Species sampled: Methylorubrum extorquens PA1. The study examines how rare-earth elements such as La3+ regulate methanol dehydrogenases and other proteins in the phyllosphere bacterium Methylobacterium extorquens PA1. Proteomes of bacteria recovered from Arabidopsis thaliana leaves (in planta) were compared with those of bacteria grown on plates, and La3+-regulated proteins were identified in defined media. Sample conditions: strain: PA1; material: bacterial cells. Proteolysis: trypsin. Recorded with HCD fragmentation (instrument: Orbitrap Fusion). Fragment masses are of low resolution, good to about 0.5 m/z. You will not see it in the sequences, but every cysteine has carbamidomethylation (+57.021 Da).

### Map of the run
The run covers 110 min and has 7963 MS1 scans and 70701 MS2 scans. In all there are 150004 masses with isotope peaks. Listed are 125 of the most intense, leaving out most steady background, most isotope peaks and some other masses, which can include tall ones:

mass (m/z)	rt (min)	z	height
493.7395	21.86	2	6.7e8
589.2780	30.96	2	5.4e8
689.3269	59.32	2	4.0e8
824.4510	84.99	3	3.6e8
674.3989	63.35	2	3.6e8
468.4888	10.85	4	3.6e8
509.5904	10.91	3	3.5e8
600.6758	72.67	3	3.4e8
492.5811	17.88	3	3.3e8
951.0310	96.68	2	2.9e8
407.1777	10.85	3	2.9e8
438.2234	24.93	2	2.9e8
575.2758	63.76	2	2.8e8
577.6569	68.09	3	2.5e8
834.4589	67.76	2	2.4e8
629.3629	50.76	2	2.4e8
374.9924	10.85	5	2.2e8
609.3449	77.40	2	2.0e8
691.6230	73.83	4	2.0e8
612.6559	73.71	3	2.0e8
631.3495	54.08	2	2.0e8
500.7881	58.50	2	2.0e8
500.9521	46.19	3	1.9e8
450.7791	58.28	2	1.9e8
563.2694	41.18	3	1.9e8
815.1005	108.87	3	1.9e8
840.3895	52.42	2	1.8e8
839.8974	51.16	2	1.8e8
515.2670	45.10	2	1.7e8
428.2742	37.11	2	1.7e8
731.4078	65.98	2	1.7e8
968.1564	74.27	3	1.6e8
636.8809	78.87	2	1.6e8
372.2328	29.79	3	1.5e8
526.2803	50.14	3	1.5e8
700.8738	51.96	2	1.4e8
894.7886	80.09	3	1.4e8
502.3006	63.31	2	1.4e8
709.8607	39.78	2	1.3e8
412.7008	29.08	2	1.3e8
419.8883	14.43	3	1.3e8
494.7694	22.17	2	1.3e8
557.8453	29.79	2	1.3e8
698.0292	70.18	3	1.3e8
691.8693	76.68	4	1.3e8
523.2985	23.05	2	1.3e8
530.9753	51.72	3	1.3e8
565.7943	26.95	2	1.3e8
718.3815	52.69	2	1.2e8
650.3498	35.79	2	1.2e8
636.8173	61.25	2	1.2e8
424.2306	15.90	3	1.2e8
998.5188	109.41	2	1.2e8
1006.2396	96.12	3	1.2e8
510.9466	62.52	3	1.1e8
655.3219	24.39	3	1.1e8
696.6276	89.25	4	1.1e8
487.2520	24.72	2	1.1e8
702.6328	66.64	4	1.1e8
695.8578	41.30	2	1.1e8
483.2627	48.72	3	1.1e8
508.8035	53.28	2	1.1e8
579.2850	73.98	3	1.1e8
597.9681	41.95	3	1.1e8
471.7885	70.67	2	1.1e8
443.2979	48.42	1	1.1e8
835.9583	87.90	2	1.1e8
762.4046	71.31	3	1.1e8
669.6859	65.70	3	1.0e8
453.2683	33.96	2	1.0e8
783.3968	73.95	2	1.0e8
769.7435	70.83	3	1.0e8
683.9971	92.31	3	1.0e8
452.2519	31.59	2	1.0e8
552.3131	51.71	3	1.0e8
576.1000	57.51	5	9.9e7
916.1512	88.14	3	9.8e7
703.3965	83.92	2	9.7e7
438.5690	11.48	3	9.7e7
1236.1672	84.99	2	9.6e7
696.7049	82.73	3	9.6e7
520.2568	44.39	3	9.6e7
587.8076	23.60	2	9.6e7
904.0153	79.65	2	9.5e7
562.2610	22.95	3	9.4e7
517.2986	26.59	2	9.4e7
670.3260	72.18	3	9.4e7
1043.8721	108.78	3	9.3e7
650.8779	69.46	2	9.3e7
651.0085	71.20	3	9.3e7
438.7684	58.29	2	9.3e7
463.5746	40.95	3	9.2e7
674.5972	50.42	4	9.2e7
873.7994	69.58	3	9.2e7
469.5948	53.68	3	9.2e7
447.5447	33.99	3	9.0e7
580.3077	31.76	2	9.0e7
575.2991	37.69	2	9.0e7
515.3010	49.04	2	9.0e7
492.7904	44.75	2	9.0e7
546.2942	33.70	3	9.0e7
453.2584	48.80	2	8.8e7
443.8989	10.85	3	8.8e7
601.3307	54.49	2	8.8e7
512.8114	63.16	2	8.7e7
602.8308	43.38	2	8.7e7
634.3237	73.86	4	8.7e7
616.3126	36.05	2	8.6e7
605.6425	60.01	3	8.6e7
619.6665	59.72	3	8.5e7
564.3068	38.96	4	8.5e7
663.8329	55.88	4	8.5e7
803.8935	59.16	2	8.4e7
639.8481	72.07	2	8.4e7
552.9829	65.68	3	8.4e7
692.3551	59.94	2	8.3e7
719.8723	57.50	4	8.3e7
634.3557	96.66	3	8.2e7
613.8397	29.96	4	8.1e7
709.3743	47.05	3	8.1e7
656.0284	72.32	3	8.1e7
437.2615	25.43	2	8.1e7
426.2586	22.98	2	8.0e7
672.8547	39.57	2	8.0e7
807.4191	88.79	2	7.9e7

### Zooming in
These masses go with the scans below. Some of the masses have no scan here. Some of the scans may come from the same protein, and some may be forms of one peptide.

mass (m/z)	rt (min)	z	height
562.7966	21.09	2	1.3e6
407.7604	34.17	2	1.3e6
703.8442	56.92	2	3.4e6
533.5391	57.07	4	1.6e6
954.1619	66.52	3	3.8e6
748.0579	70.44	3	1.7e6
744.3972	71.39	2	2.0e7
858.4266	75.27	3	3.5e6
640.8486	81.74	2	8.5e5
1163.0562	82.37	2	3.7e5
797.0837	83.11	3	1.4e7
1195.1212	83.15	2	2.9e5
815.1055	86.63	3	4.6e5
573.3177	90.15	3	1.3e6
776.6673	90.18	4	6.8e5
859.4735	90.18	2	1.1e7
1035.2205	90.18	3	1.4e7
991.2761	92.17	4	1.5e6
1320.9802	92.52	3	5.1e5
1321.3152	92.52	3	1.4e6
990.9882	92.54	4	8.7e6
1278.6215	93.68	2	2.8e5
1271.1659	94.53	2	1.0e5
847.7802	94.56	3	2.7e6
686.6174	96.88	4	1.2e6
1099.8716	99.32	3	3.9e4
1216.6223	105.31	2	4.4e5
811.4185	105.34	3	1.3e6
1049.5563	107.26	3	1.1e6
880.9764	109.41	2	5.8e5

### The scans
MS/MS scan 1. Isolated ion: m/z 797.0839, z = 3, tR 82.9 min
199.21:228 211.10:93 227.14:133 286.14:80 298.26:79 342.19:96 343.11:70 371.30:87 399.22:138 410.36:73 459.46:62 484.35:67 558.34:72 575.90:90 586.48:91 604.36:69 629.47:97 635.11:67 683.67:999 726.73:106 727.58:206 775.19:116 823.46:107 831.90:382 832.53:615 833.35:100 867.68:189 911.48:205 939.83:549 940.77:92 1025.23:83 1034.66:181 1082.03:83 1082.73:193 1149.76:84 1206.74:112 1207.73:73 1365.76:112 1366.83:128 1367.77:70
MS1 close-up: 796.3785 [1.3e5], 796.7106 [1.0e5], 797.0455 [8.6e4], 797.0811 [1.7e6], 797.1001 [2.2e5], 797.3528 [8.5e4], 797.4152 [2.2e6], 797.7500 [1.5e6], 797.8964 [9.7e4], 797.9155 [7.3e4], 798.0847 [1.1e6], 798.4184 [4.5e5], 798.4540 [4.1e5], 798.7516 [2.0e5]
Match: ILDGIGSAPLSPPHPDFIQAMGR
How sure: secure
Explained peaks:
* 199.21 = a_2+
* 227.14 = b_2+
* 342.19 = b_3+
* 371.30 = a_4+
* 399.22 = b_4+
* 484.35 = a_5+
* 586.48 = y_10++
* 635.11 = y_11++
* 683.67 = y_12++ or y_20+++
* 726.73 = y_13++ or b_15++
* 831.90 = y_15++
* 867.68 = y_16++
* 939.83 = y_18++
* 1034.66 = y_9+
* 1082.03 = y_21++
* 1365.76 = y_12+

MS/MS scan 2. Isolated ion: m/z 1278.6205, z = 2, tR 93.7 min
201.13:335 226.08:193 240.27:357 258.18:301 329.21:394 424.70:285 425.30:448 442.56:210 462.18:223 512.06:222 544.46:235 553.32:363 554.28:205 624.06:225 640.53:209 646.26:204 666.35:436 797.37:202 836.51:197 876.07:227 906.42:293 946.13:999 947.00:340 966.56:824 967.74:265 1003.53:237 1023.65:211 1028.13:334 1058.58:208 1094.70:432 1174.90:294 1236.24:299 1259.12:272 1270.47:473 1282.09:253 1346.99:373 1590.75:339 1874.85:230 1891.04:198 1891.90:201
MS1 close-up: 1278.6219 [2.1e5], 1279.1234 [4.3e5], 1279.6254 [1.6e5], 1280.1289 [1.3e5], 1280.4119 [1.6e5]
Match: [Gln->pyro-Glu]-QLAEQIPSTTSADHGAPFAEIFSR
How sure: probable
Explained peaks:
* 425.30 = b_4+
* 553.32 = b_5+
* 666.35 = b_6+
* 946.13 = y_18++
* 966.56 = y_8+
* 967.74 = y_8+ 13C
* 1094.70 = y_10+
* 1270.47 = prec-NH3++
* 1590.75 = b_16+
* 1891.04 = y_18+
* 1891.90 = y_18+ 13C

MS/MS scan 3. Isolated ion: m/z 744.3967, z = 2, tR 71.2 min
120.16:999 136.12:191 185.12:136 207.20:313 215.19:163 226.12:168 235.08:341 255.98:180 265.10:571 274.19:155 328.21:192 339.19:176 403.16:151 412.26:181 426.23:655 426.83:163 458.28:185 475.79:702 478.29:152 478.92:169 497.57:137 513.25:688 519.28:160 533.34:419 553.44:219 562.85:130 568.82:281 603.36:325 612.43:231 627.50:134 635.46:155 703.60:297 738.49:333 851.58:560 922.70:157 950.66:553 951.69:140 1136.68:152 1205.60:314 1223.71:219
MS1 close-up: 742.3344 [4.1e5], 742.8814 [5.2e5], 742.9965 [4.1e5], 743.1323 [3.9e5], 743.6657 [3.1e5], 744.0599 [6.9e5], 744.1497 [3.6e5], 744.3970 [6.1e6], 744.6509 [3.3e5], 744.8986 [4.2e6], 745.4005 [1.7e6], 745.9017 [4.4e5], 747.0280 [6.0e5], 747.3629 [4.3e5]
Match: GGRLEPQLVDASFV
How sure: secure
Explained peaks:
* 120.16 = immonium F
* 265.10 = y_2+
* 426.23 = b_8++
* 475.79 = b_9++
* 513.25 = b_5+
* 533.34 = b_10++
* 612.43 = b_12++
* 738.49 = b_7+
* 851.58 = b_8+
* 950.66 = b_9+
* 951.69 = b_9+ 13C
* 1136.68 = b_11+
* 1223.71 = b_12+

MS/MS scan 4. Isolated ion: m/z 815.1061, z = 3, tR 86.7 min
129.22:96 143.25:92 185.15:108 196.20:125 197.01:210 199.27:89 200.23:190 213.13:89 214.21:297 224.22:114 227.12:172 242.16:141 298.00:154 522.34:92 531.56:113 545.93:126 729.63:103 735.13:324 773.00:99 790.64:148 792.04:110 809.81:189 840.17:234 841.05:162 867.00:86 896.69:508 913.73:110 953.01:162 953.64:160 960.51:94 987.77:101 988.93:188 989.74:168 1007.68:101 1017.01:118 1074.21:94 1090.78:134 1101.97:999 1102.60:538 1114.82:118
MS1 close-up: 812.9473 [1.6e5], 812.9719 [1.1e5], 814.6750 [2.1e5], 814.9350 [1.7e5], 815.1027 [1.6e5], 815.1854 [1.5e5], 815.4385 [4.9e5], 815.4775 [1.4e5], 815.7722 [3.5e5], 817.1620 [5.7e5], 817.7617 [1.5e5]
Match: QLPEALLVNPYDRFEVAEAIR
How sure: probable
Explained peaks:
* 214.21 = a_2+
* 224.22 = b_2-H2O+
* 242.16 = b_2+
* 522.34 = b_5-NH3+
* 545.93 = y_9++
* 735.13 = y_19+++
* 790.64 = y_13++
* 840.17 = y_14++
* 896.69 = y_15++
* 953.01 = y_16++
* 960.51 = b_9-H2O+
* 988.93 = y_17++
* 1090.78 = y_9+
* 1101.97 = y_19++

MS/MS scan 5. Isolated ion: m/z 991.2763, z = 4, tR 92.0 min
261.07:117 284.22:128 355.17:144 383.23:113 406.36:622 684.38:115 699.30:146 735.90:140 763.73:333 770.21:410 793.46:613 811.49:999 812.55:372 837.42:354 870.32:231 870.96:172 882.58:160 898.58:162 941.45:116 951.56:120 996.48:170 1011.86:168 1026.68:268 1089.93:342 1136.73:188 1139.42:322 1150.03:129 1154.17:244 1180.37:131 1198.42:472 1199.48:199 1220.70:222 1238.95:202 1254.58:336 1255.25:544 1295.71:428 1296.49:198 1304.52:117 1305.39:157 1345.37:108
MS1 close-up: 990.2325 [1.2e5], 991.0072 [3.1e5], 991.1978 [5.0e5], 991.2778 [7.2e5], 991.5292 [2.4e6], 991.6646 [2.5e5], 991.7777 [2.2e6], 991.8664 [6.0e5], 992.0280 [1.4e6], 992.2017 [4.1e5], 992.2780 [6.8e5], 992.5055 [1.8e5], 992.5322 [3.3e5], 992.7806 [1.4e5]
Match: AVAVVEELYKELGYRDNATTTALVLESGSAPPASVVNK
How sure: probable
Explained peaks:
* 261.07 = y_2+
* 406.36 = y_8++ or b_8++
* 811.49 = y_8+ or b_8+
* 882.58 = y_9+
* 951.56 = y_10-H2O+
* 1026.68 = y_11+
* 1198.42 = b_22++
* 1254.58 = b_23++
* 1304.52 = b_24++

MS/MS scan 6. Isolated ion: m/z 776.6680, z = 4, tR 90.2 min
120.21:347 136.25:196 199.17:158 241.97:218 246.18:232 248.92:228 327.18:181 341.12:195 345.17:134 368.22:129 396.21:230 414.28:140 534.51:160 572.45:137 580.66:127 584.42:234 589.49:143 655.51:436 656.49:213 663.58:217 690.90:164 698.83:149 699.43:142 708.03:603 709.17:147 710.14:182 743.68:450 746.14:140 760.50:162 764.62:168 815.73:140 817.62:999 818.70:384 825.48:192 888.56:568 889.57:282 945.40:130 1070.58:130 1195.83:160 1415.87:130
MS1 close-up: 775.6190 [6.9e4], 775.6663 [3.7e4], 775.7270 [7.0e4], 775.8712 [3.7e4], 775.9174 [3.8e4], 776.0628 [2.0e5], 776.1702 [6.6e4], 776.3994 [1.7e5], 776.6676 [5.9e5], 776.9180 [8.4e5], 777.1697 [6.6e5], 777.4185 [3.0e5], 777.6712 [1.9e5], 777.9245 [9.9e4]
Match: VAAATGLAPENVTFIYAPTQSLAGSTQVVAR
How sure: probable
Explained peaks:
* 120.21 = immonium F
* 136.25 = immonium Y
* 241.97 = b_3+
* 246.18 = y_2+
* 327.18 = y_3-H2O+
* 345.17 = y_3+
* 396.21 = b_5-H2O+
* 414.28 = b_5+
* 572.45 = y_5+
* 584.42 = b_7+
* 655.51 = b_8+
* 656.49 = b_8+ 13C
* 708.03 = y_14++
* 743.68 = y_15++
* 760.50 = y_7+
* 817.62 = y_8+
* 818.70 = y_8+ 13C
* 888.56 = y_9+
* 889.57 = y_9+ 13C
* 1070.58 = y_11-H2O+
* 1195.83 = b_13+

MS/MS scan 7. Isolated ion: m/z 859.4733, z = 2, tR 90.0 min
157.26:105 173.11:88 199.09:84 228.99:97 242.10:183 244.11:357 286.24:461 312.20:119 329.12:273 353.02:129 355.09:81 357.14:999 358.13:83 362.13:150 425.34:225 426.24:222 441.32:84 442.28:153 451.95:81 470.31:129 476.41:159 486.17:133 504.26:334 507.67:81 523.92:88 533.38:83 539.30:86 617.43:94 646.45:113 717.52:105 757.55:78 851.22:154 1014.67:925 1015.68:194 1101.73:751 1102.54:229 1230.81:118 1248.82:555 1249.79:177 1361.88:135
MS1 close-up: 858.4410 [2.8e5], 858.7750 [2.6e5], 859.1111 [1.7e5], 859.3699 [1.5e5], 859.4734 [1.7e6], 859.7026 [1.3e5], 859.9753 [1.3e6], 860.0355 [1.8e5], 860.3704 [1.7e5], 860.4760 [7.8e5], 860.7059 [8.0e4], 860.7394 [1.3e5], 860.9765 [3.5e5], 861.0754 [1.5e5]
Match: IDGALFSPAEAIVTSVK
How sure: secure
Explained peaks:
* 286.24 = b_3+
* 357.14 = b_4+
* 358.13 = b_4+ 13C
* 442.28 = a_5+
* 470.31 = b_5+
* 533.38 = y_5+
* 617.43 = b_6+
* 646.45 = y_6+
* 717.52 = y_7+
* 1014.67 = y_10+
* 1015.68 = y_10+ 13C
* 1101.73 = y_11+
* 1102.54 = y_11+ 13C
* 1230.81 = y_12-H2O+
* 1248.82 = y_12+
* 1249.79 = y_12+ 13C
* 1361.88 = y_13+

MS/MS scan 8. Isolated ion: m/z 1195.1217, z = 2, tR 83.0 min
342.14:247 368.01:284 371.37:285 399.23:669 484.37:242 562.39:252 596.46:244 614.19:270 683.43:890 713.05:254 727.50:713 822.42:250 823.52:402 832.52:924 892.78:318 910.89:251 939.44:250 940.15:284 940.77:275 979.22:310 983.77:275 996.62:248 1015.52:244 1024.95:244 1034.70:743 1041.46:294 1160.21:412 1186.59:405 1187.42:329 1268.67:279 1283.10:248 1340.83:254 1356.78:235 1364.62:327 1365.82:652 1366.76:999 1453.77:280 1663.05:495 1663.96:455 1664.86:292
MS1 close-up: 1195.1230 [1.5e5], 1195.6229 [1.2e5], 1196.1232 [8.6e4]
Same neutral mass as scan 1, in a different charge state and at about the same time. The peaks in common include scan 1's b_3+, b_4+, y_9+, y_12+ and y_18++.
Match: ILDGIGSAPLSPPHPDFIQAMGR
How sure: probable
Explained peaks:
* 342.14 = b_3+
* 371.37 = a_4+
* 399.23 = b_4+
* 484.37 = a_5+
* 562.39 = y_5+
* 683.43 = y_12++
* 727.50 = b_8+
* 822.42 = y_7+
* 910.89 = y_17++
* 939.44 = y_18++
* 1024.95 = y_20++ or b_11+
* 1034.70 = y_9+
* 1186.59 = prec-H2O++
* 1268.67 = y_11+
* 1365.82 = y_12+
* 1663.05 = y_15+
* 1663.96 = y_15+ 13C

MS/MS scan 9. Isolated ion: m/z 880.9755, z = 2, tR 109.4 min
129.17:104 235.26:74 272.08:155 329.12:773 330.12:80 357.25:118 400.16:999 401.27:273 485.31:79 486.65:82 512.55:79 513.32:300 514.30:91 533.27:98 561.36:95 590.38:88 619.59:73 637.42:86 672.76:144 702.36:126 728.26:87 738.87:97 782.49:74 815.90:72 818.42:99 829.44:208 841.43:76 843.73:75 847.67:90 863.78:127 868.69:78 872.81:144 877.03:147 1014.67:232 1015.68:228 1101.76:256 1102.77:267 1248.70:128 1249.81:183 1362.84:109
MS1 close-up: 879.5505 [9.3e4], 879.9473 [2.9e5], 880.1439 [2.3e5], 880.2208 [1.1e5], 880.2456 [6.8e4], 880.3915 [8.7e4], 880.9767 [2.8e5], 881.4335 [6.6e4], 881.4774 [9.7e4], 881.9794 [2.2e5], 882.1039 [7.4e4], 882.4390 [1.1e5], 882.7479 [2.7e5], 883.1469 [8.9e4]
Match: [Carbamyl]-IDGALFSPAEAIVTSVK
How sure: uncertain
Explained peaks:
* 129.17 = a_1+ or y_1-H2O+
* 272.08 = b_2+
* 329.12 = b_3+
* 400.16 = b_4+
* 401.27 = b_4+ 13C
* 485.31 = a_5+
* 513.32 = b_5+
* 514.30 = b_5+ 13C
* 533.27 = y_5+
* 829.44 = y_8-NH3+
* 872.81 = prec-NH3++
* 1014.67 = y_10+
* 1101.76 = y_11+
* 1248.70 = y_12+

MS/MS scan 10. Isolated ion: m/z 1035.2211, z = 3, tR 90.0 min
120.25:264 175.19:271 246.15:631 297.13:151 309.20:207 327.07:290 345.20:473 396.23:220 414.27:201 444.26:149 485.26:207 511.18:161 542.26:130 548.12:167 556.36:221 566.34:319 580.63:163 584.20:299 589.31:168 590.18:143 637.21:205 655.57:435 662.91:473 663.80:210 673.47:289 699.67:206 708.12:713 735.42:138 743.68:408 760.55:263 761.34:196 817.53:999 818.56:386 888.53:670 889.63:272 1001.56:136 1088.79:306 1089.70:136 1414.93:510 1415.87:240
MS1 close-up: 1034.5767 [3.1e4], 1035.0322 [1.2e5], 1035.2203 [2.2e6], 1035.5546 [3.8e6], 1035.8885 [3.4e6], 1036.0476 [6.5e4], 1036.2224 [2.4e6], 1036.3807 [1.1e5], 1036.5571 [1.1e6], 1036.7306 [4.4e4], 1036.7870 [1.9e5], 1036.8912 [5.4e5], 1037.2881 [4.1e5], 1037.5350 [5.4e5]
Same neutral mass as scan 6, at another charge and at about the same time. Shared peaks include that scan's b_8+, y_2+, y_3+, y_7+, y_8+, y_9+, y_14++ and y_15++.
Match: VAAATGLAPENVTFIYAPTQSLAGSTQVVAR
How sure: secure
Explained peaks:
* 120.25 = immonium F
* 175.19 = y_1+
* 246.15 = y_2+
* 345.20 = y_3+
* 396.23 = b_5-H2O+
* 414.27 = b_5+
* 444.26 = y_4+
* 548.12 = b_12++
* 556.36 = a_7+
* 566.34 = b_7-H2O+
* 584.20 = b_7+
* 655.57 = b_8+
* 673.47 = y_6+
* 708.12 = y_14++
* 743.68 = y_15++
* 760.55 = y_7+
* 817.53 = y_8+
* 818.56 = y_8+ 13C
* 888.53 = y_9+
* 889.63 = y_9+ 13C
* 1001.56 = y_10+
* 1088.79 = y_11+
* 1089.70 = y_11+ 13C
* 1414.93 = y_14+
* 1415.87 = y_14+ 13C

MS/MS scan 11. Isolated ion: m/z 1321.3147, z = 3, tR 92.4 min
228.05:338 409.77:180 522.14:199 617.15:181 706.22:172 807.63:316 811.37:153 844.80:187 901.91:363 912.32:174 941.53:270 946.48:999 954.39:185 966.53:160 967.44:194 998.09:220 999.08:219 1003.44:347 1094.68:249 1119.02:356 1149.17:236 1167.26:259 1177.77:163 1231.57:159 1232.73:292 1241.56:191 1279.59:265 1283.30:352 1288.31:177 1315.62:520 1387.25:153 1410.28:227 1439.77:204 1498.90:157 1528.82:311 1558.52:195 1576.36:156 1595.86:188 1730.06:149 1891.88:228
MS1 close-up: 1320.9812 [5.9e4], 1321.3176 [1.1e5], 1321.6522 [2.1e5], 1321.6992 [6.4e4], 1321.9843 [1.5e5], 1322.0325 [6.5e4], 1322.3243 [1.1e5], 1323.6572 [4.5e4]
Match: unassigned

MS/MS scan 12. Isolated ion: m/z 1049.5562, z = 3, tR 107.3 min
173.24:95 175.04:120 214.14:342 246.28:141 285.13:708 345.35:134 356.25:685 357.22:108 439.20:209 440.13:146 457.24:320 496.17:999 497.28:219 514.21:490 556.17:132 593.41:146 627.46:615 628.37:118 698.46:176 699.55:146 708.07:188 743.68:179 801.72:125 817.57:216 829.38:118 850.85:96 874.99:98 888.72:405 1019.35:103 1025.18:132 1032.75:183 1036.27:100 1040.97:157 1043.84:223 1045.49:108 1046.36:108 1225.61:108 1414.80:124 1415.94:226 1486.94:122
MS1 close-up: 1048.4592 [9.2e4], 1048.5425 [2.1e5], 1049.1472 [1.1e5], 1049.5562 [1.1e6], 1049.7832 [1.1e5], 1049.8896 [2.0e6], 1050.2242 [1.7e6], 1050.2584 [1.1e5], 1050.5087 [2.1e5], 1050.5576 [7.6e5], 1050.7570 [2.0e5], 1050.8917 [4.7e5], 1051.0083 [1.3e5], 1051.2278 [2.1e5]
Match: [Carbamyl]-VAAATGLAPENVTFIYAPTQSLAGSTQVVAR
How sure: uncertain
Explained peaks:
* 173.24 = y_3++
* 175.04 = y_1+
* 214.14 = b_2+
* 246.28 = y_2+
* 285.13 = b_3+
* 345.35 = y_3+
* 356.25 = b_4+
* 357.22 = b_4+ 13C
* 439.20 = b_5-H2O+
* 457.24 = b_5+
* 496.17 = b_6-H2O+
* 497.28 = b_6-H2O+ 13C
* 514.21 = b_6+
* 627.46 = b_7+
* 628.37 = b_7+ 13C
* 698.46 = b_8+
* 708.07 = y_14++
* 743.68 = y_15++
* 817.57 = y_8+
* 888.72 = y_9+
* 1043.84 = prec-H2O+++
* 1225.61 = y_23++
* 1414.80 = y_14+
* 1486.94 = b_30++

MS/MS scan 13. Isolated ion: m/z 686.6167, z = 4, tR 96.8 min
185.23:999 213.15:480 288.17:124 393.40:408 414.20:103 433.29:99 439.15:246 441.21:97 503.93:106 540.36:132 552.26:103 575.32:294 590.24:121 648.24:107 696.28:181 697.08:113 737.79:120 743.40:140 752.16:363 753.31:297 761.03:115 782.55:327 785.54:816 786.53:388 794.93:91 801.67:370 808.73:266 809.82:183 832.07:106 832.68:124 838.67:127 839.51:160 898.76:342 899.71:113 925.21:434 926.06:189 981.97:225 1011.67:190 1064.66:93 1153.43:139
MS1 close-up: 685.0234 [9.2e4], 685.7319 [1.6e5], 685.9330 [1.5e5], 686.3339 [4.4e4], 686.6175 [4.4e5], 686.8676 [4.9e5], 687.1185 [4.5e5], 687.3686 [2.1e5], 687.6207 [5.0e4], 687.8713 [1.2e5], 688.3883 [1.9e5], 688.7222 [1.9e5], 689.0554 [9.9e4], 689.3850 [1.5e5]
Match: LVEPDDLIWVHDYHLLPLASELR
How sure: secure
Explained peaks:
* 185.23 = a_2+
* 213.15 = b_2+
* 288.17 = y_2+
* 393.40 = y_7++
* 439.15 = b_4+
* 575.32 = y_5+
* 782.55 = y_13++ or b_7+
* 785.54 = y_7+
* 786.53 = y_7+ 13C
* 801.67 = y_20+++
* 832.07 = y_14++
* 898.76 = y_8+
* 899.71 = y_8+ 13C
* 925.21 = y_15++
* 981.97 = y_16++
* 1011.67 = y_9+
* 1153.43 = y_19++

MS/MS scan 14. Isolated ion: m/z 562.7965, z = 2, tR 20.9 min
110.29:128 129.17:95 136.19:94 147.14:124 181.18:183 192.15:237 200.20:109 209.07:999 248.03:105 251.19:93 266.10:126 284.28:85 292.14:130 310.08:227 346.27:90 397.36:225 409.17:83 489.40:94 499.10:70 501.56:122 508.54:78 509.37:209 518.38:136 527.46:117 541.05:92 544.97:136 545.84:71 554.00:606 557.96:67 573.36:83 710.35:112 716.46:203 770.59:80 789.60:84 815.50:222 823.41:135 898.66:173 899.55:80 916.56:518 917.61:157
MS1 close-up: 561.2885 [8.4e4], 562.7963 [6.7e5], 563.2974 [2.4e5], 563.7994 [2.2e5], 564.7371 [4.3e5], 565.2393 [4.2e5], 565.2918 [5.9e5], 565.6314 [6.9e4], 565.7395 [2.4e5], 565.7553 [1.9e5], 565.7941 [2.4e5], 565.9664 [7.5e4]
Match: AHTVGFDLHK
How sure: secure
Explained peaks:
* 129.17 = y_1-H2O+
* 147.14 = y_1+
* 181.18 = a_2+
* 192.15 = b_2-NH3+
* 209.07 = b_2+
* 284.28 = y_2+
* 292.14 = b_3-H2O+
* 310.08 = b_3+
* 397.36 = y_3+
* 409.17 = b_4+
* 527.46 = y_9++
* 554.00 = prec-H2O++
* 710.35 = b_7-H2O+
* 716.46 = y_6+
* 815.50 = y_7+
* 823.41 = b_8-H2O+
* 916.56 = y_8+
* 917.61 = y_8+ 13C

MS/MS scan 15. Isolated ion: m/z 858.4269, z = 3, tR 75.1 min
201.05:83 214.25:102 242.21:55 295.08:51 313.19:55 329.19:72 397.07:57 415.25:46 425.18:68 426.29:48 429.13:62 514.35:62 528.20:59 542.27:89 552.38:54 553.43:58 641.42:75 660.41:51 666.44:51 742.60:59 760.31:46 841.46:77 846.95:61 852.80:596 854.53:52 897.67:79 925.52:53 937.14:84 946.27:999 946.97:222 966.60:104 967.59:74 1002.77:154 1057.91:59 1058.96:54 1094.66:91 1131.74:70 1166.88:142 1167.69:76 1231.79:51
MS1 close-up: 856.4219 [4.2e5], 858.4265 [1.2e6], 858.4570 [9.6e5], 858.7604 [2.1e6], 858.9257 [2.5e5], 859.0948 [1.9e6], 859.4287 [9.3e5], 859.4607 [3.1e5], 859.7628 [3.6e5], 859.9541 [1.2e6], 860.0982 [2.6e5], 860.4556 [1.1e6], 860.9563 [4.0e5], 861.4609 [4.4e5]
Compared with scan 2, this peptide measures about 17.03 Da heavier. Recurring here: scan 2's y_8+, y_10+ and y_18++.
Match: QLAEQIPSTTSADHGAPFAEIFSR
How sure: probable
Explained peaks:
* 214.25 = a_2+
* 242.21 = b_2+
* 295.08 = b_3-H2O+
* 313.19 = b_3+
* 425.18 = b_4-NH3+
* 542.27 = a_5+
* 552.38 = b_5-H2O+
* 666.44 = b_6-NH3+
* 897.67 = y_17++
* 937.14 = y_18-H2O++
* 946.27 = y_18++
* 966.60 = y_8+
* 967.59 = y_8+ 13C
* 1002.77 = y_19++
* 1094.66 = y_10+
* 1166.88 = y_22++
* 1231.79 = y_11+

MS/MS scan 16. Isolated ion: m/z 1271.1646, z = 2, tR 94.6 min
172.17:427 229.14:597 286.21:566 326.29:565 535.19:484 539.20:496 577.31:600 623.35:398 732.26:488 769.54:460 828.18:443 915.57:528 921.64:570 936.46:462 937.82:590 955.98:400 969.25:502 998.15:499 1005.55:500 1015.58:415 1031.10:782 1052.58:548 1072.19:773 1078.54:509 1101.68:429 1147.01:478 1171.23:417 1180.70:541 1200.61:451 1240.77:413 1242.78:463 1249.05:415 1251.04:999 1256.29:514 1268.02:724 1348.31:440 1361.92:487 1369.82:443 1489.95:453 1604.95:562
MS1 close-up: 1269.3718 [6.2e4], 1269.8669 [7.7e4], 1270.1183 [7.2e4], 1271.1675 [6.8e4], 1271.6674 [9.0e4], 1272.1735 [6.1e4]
Relative to scan 7, the neutral mass is about 823.38 Da heavier. The peaks in common include scan 7's y_11+ and y_13+. Moved by the same mass: scan 7's b_4+ to 1180.70 (b_11+ here).
Match: VNGDFYKIDGALFSPAEAIVTSVK
How sure: probable
Explained peaks:
* 1052.58 = b_9+
* 1101.68 = y_11+
* 1180.70 = b_11+
* 1361.92 = y_13+
* 1489.95 = y_15+
* 1604.95 = y_16+

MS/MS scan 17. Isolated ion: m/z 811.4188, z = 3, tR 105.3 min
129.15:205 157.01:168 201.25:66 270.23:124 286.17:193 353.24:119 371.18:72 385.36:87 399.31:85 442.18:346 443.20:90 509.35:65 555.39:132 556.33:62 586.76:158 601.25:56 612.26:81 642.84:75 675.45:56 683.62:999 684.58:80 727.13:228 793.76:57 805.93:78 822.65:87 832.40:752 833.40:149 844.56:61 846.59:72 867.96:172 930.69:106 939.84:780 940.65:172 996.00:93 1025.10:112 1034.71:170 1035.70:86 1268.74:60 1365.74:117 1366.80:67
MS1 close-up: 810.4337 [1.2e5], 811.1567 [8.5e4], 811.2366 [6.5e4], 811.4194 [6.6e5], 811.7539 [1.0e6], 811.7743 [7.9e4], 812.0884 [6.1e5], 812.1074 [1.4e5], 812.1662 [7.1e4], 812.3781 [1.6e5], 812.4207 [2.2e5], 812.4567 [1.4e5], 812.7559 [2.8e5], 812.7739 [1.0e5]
Against scan 1, this peptide measures about 43.00 Da heavier. Shared peaks include scan 1's y_9+, y_12+ and y_18++. Shifted by that mass: that scan's b_2+ to 270.23, b_3+ to 385.36, b_4+ to 442.18.
Match: [Carbamyl]-ILDGIGSAPLSPPHPDFIQAMGR
How sure: probable
Explained peaks:
* 129.15 = a_1+
* 157.01 = b_1+ or y_1-H2O+
* 270.23 = b_2+
* 385.36 = b_3+
* 442.18 = b_4+
* 443.20 = b_4+ 13C
* 555.39 = b_5+
* 556.33 = b_5+ 13C
* 612.26 = b_6+
* 675.45 = y_6+
* 683.62 = y_12++ or y_20+++
* 727.13 = y_13++
* 805.93 = b_16++
* 822.65 = y_7+
* 832.40 = y_15++
* 930.69 = y_18-H2O++
* 939.84 = y_18++
* 996.00 = y_19++
* 1034.71 = y_9+
* 1268.74 = y_11+
* 1365.74 = y_12+
* 1366.80 = y_12+ 13C

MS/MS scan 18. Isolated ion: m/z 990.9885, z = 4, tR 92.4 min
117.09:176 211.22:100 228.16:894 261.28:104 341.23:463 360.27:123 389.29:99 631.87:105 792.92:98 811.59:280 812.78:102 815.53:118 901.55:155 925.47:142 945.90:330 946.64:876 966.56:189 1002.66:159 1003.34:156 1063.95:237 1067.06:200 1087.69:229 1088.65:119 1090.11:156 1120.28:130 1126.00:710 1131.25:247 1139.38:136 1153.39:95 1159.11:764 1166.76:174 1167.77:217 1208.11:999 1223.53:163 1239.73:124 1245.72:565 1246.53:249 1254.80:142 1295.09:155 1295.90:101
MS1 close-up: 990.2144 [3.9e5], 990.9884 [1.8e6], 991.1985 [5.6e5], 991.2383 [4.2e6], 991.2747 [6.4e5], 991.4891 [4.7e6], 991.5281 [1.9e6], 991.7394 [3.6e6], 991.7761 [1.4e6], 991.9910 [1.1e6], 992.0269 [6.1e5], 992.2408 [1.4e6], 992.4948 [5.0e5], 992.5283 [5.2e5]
Against scan 15, this peptide measures about 1387.67 Da heavier. The peaks in common include that scan's y_8+, y_18++, y_19++ and y_22++.
Match: VQLFVDADDADAKQLAEQIPSTTSADHGAPFAEIFSR
How sure: probable
Explained peaks:
* 211.22 = b_2-NH3+
* 228.16 = b_2+
* 341.23 = b_3+
* 815.53 = b_15++
* 945.90 = y_18++
* 966.56 = y_8+
* 1002.66 = y_19++
* 1003.34 = b_9+
* 1126.00 = y_32+++
* 1131.25 = y_21++
* 1166.76 = y_22++
* 1223.53 = y_23++
* 1245.72 = y_35+++

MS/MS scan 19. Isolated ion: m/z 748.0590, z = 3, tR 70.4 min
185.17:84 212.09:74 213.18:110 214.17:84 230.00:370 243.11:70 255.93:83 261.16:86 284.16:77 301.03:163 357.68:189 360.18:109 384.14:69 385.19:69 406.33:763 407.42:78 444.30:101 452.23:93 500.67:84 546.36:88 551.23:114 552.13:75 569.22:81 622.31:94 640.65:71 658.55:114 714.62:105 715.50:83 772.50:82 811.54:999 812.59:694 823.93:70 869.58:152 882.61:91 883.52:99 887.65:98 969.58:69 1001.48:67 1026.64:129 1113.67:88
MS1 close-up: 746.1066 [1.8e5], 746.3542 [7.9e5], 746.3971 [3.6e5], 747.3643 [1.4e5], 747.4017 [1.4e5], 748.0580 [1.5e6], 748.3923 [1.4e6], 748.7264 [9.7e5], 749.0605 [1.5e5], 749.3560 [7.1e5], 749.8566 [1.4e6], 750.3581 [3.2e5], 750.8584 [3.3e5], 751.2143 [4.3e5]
Against scan 5, this peptide measures about 1719.92 Da lighter. Shared peaks include scan 5's y_2+, y_9+ and y_11+. Moved by the same mass, divided by the ion's charge: scan 5's b_24++ to 444.30 (b_9++ here).
Match: DNATTTALVLESGSAPPASVVNK
How sure: secure
Explained peaks:
* 212.09 = b_2-H2O+
* 213.18 = b_2-NH3+
* 230.00 = b_2+
* 243.11 = y_2-H2O+
* 261.16 = y_2+
* 284.16 = b_3-NH3+
* 301.03 = b_3+
* 360.18 = y_3+
* 384.14 = b_4-H2O+
* 385.19 = b_4-NH3+
* 406.33 = y_8++
* 444.30 = b_9++
* 546.36 = y_5+
* 622.31 = y_13++
* 714.62 = y_7+
* 811.54 = y_8+
* 869.58 = b_9-H2O+
* 882.61 = y_9+
* 883.52 = b_19-H2O++
* 887.65 = b_9+
* 969.58 = y_10+
* 1026.64 = y_11+
* 1113.67 = y_12+

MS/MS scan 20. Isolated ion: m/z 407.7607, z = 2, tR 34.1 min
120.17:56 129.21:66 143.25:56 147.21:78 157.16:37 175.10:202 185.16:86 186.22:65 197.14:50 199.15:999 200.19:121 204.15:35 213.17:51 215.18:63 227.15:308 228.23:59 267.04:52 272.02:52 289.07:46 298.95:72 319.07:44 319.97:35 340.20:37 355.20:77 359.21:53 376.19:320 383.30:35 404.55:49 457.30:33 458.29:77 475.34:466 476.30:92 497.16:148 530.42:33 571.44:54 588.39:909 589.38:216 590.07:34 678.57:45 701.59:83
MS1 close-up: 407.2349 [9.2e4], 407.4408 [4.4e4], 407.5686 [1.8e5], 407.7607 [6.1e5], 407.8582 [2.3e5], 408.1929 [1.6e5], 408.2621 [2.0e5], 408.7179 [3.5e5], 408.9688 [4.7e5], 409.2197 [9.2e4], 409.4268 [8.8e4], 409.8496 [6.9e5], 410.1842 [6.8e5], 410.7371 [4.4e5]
Match: LIIVSNR
How sure: secure
Explained peaks:
* 157.16 = y_1-H2O+
* 175.10 = y_1+
* 199.15 = a_2+
* 227.15 = b_2+
* 289.07 = y_2+
* 340.20 = b_3+
* 359.21 = y_3-NH3+
* 376.19 = y_3+
* 457.30 = y_4-H2O+
* 458.29 = y_4-NH3+
* 475.34 = y_4+
* 476.30 = y_4+ 13C
* 588.39 = y_5+
* 589.38 = y_5+ 13C
* 701.59 = y_6+

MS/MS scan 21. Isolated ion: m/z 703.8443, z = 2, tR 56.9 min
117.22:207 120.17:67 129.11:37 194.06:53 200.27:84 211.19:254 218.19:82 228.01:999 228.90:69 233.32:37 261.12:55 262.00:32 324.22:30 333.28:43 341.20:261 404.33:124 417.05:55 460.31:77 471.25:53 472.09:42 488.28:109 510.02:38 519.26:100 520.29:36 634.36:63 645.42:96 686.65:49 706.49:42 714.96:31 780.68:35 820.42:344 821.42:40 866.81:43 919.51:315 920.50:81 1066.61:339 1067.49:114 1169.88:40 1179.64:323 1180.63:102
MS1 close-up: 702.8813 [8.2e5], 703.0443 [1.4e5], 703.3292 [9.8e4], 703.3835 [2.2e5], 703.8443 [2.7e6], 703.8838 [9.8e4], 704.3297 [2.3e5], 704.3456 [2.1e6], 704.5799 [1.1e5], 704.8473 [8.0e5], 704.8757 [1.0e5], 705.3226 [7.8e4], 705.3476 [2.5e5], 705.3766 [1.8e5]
Match: VQLFVDADDADAK
How sure: secure
Explained peaks:
* 120.17 = immonium F
* 129.11 = y_1-H2O+
* 200.27 = a_2+ or y_2-H2O+
* 211.19 = b_2-NH3+
* 218.19 = y_2+
* 324.22 = b_3-NH3+
* 333.28 = y_3+
* 341.20 = b_3+
* 404.33 = y_4+
* 471.25 = b_4-NH3+
* 488.28 = b_4+
* 519.26 = y_5+
* 520.29 = y_5+ 13C
* 634.36 = y_6+
* 645.42 = y_12-H2O++
* 820.42 = y_8+
* 821.42 = y_8+ 13C
* 919.51 = y_9+
* 920.50 = y_9+ 13C
* 1066.61 = y_10+
* 1067.49 = y_10+ 13C
* 1179.64 = y_11+
* 1180.63 = y_11+ 13C

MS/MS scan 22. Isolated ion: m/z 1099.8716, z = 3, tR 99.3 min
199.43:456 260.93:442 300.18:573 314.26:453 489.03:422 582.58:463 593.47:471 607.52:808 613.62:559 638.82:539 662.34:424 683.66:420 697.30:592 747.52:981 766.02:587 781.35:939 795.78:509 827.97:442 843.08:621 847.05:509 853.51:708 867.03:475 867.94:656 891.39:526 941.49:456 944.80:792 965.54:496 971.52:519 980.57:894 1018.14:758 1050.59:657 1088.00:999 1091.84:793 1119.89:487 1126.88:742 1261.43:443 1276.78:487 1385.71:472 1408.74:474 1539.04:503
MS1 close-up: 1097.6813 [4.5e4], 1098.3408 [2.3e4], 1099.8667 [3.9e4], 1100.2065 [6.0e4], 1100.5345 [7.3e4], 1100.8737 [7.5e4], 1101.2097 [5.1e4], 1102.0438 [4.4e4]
Match: no reliable match

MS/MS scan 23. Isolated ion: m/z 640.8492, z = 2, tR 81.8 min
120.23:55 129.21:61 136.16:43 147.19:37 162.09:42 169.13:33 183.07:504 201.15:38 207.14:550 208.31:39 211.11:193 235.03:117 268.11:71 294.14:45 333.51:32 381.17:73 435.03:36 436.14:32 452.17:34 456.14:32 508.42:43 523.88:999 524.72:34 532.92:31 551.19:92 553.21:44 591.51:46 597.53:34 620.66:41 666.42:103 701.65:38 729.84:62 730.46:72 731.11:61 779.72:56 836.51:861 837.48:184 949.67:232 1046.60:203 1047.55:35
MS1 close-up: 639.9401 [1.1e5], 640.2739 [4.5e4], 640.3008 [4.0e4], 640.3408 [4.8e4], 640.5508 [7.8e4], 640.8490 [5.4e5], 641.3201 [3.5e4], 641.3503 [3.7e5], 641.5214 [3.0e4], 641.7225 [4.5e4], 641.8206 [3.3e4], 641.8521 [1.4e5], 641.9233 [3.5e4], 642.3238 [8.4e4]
Match: SFPIGIDVASFK
How sure: secure
Explained peaks:
* 120.23 = immonium F
* 129.21 = y_1-H2O+
* 147.19 = y_1+
* 207.14 = a_2+
* 235.03 = b_2+
* 294.14 = y_2+
* 381.17 = y_3+
* 452.17 = y_4+
* 523.88 = y_10++
* 551.19 = y_5+
* 666.42 = y_6+
* 730.46 = b_7+
* 836.51 = y_8+
* 837.48 = y_8+ 13C
* 949.67 = y_9+
* 1046.60 = y_10+
* 1047.55 = y_10+ 13C

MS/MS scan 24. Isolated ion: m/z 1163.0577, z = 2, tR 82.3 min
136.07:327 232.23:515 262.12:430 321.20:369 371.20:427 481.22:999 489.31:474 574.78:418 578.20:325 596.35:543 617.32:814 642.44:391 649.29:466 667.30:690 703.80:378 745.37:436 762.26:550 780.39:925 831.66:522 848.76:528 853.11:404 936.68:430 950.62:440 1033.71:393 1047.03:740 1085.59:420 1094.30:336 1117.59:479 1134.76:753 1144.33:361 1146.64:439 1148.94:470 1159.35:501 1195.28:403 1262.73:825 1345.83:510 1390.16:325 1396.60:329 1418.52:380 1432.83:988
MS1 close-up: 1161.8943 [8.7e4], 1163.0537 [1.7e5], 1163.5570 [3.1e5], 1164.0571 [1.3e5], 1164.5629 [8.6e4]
Match: AMADYDLIGLQTDSDVQNLSR
How sure: secure
Explained peaks:
* 136.07 = immonium Y
* 262.12 = y_2+
* 371.20 = b_4-H2O+
* 489.31 = y_4+
* 617.32 = y_5+
* 649.29 = b_6-H2O+
* 667.30 = b_6+
* 780.39 = b_7+
* 831.66 = y_7+
* 950.62 = b_9+
* 1033.71 = y_9+
* 1134.76 = y_10+
* 1262.73 = y_11+
* 1432.83 = y_13+

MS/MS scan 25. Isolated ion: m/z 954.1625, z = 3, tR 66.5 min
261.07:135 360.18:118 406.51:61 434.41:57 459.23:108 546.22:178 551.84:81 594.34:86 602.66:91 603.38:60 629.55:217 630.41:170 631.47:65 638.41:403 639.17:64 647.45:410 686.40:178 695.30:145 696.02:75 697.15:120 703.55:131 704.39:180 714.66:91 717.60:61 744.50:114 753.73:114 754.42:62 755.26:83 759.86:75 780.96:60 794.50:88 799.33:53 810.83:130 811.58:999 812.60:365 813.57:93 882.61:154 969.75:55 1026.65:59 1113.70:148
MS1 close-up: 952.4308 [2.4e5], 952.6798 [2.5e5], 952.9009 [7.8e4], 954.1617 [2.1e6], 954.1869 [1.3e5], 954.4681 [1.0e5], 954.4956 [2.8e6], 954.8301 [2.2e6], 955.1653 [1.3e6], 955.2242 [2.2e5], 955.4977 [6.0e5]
Against scan 19, this peptide measures about 618.31 Da heavier. Shared peaks include scan 19's y_5+, y_7+, y_8+, y_8++, y_9+, y_10+, y_11+ and y_12+. Moved by the same mass, divided by the ion's charge: that scan's b_9++ to 753.73 (b_14++ here).
Match: ELGYRDNATTTALVLESGSAPPASVVNK
How sure: probable
Explained peaks:
* 261.07 = y_2+
* 360.18 = y_3+
* 406.51 = y_8++
* 459.23 = y_4+
* 546.22 = y_5+
* 638.41 = b_12-H2O++
* 647.45 = b_12++
* 714.66 = y_7+
* 744.50 = b_14-H2O++
* 753.73 = b_14++
* 811.58 = y_8+
* 812.60 = y_8+ 13C
* 882.61 = y_9+
* 969.75 = y_10+
* 1026.65 = y_11+
* 1113.70 = y_12+

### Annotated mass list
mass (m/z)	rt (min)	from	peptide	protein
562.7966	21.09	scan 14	AHTVGFDLHK	mch
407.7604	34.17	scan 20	LIIVSNR	otsA
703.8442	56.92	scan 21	VQLFVDADDADAK	mch
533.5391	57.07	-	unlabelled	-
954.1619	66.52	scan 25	ELGYRDNATTTALVLESGSAPPASVVNK	mch
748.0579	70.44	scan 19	DNATTTALVLESGSAPPASVVNK	mch
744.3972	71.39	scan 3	GGRLEPQLVDASFV	mch
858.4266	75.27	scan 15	QLAEQIPSTTSADHGAPFAEIFSR	mch
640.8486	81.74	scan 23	SFPIGIDVASFK	otsA
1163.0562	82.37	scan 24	AMADYDLIGLQTDSDVQNLSR	otsA
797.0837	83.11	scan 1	ILDGIGSAPLSPPHPDFIQAMGR	mch
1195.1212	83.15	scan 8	ILDGIGSAPLSPPHPDFIQAMGR	mch
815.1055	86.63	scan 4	QLPEALLVNPYDRFEVAEAIR	otsA
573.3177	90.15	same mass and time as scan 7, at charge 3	IDGALFSPAEAIVTSVK	mch
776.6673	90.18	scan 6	VAAATGLAPENVTFIYAPTQSLAGSTQVVAR	mch
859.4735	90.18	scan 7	IDGALFSPAEAIVTSVK	mch
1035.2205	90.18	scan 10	VAAATGLAPENVTFIYAPTQSLAGSTQVVAR	mch
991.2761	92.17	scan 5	AVAVVEELYKELGYRDNATTTALVLESGSAPPASVVNK	mch
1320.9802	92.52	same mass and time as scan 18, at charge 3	VQLFVDADDADAKQLAEQIPSTTSADHGAPFAEIFSR	mch
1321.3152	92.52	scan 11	unlabelled	-
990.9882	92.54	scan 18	VQLFVDADDADAKQLAEQIPSTTSADHGAPFAEIFSR	mch
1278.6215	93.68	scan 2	[Gln->pyro-Glu]-QLAEQIPSTTSADHGAPFAEIFSR	mch
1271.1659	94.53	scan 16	VNGDFYKIDGALFSPAEAIVTSVK	mch
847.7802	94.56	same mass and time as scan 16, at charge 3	VNGDFYKIDGALFSPAEAIVTSVK	mch
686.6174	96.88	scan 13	LVEPDDLIWVHDYHLLPLASELR	otsA
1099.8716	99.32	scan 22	unlabelled	-
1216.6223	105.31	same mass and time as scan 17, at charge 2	[Carbamyl]-ILDGIGSAPLSPPHPDFIQAMGR	mch
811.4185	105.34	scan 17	[Carbamyl]-ILDGIGSAPLSPPHPDFIQAMGR	mch
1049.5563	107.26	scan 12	[Carbamyl]-VAAATGLAPENVTFIYAPTQSLAGSTQVVAR (only a guess)	mch, if the peptide is right
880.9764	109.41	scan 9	[Carbamyl]-IDGALFSPAEAIVTSVK (only a guess)	mch, if the peptide is right

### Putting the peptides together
- Scans 1, 2, 3, 5, 6, 7, 8, 10, 14, 15, 16, 17, 18, 19, 21 and 25: 12 peptides of Methenyltetrahydromethanopterin cyclohydrolase (mch, A0A1P8QVI0, Methylorubrum extorquens). These scans cover residues 123-191, 200-232, 243-303 and 310-323 of its 323 residues. Scans 9 and 12 may belong here too.
- Scans 4, 13, 20, 23 and 24: 5 peptides of Trehalose-6-phosphate synthase (otsA, A0A1S1P7S5, Methylorubrum extorquens). These scans cover residues 4-10, 123-145, 179-199, 226-237 and 398-418 of its 474 residues.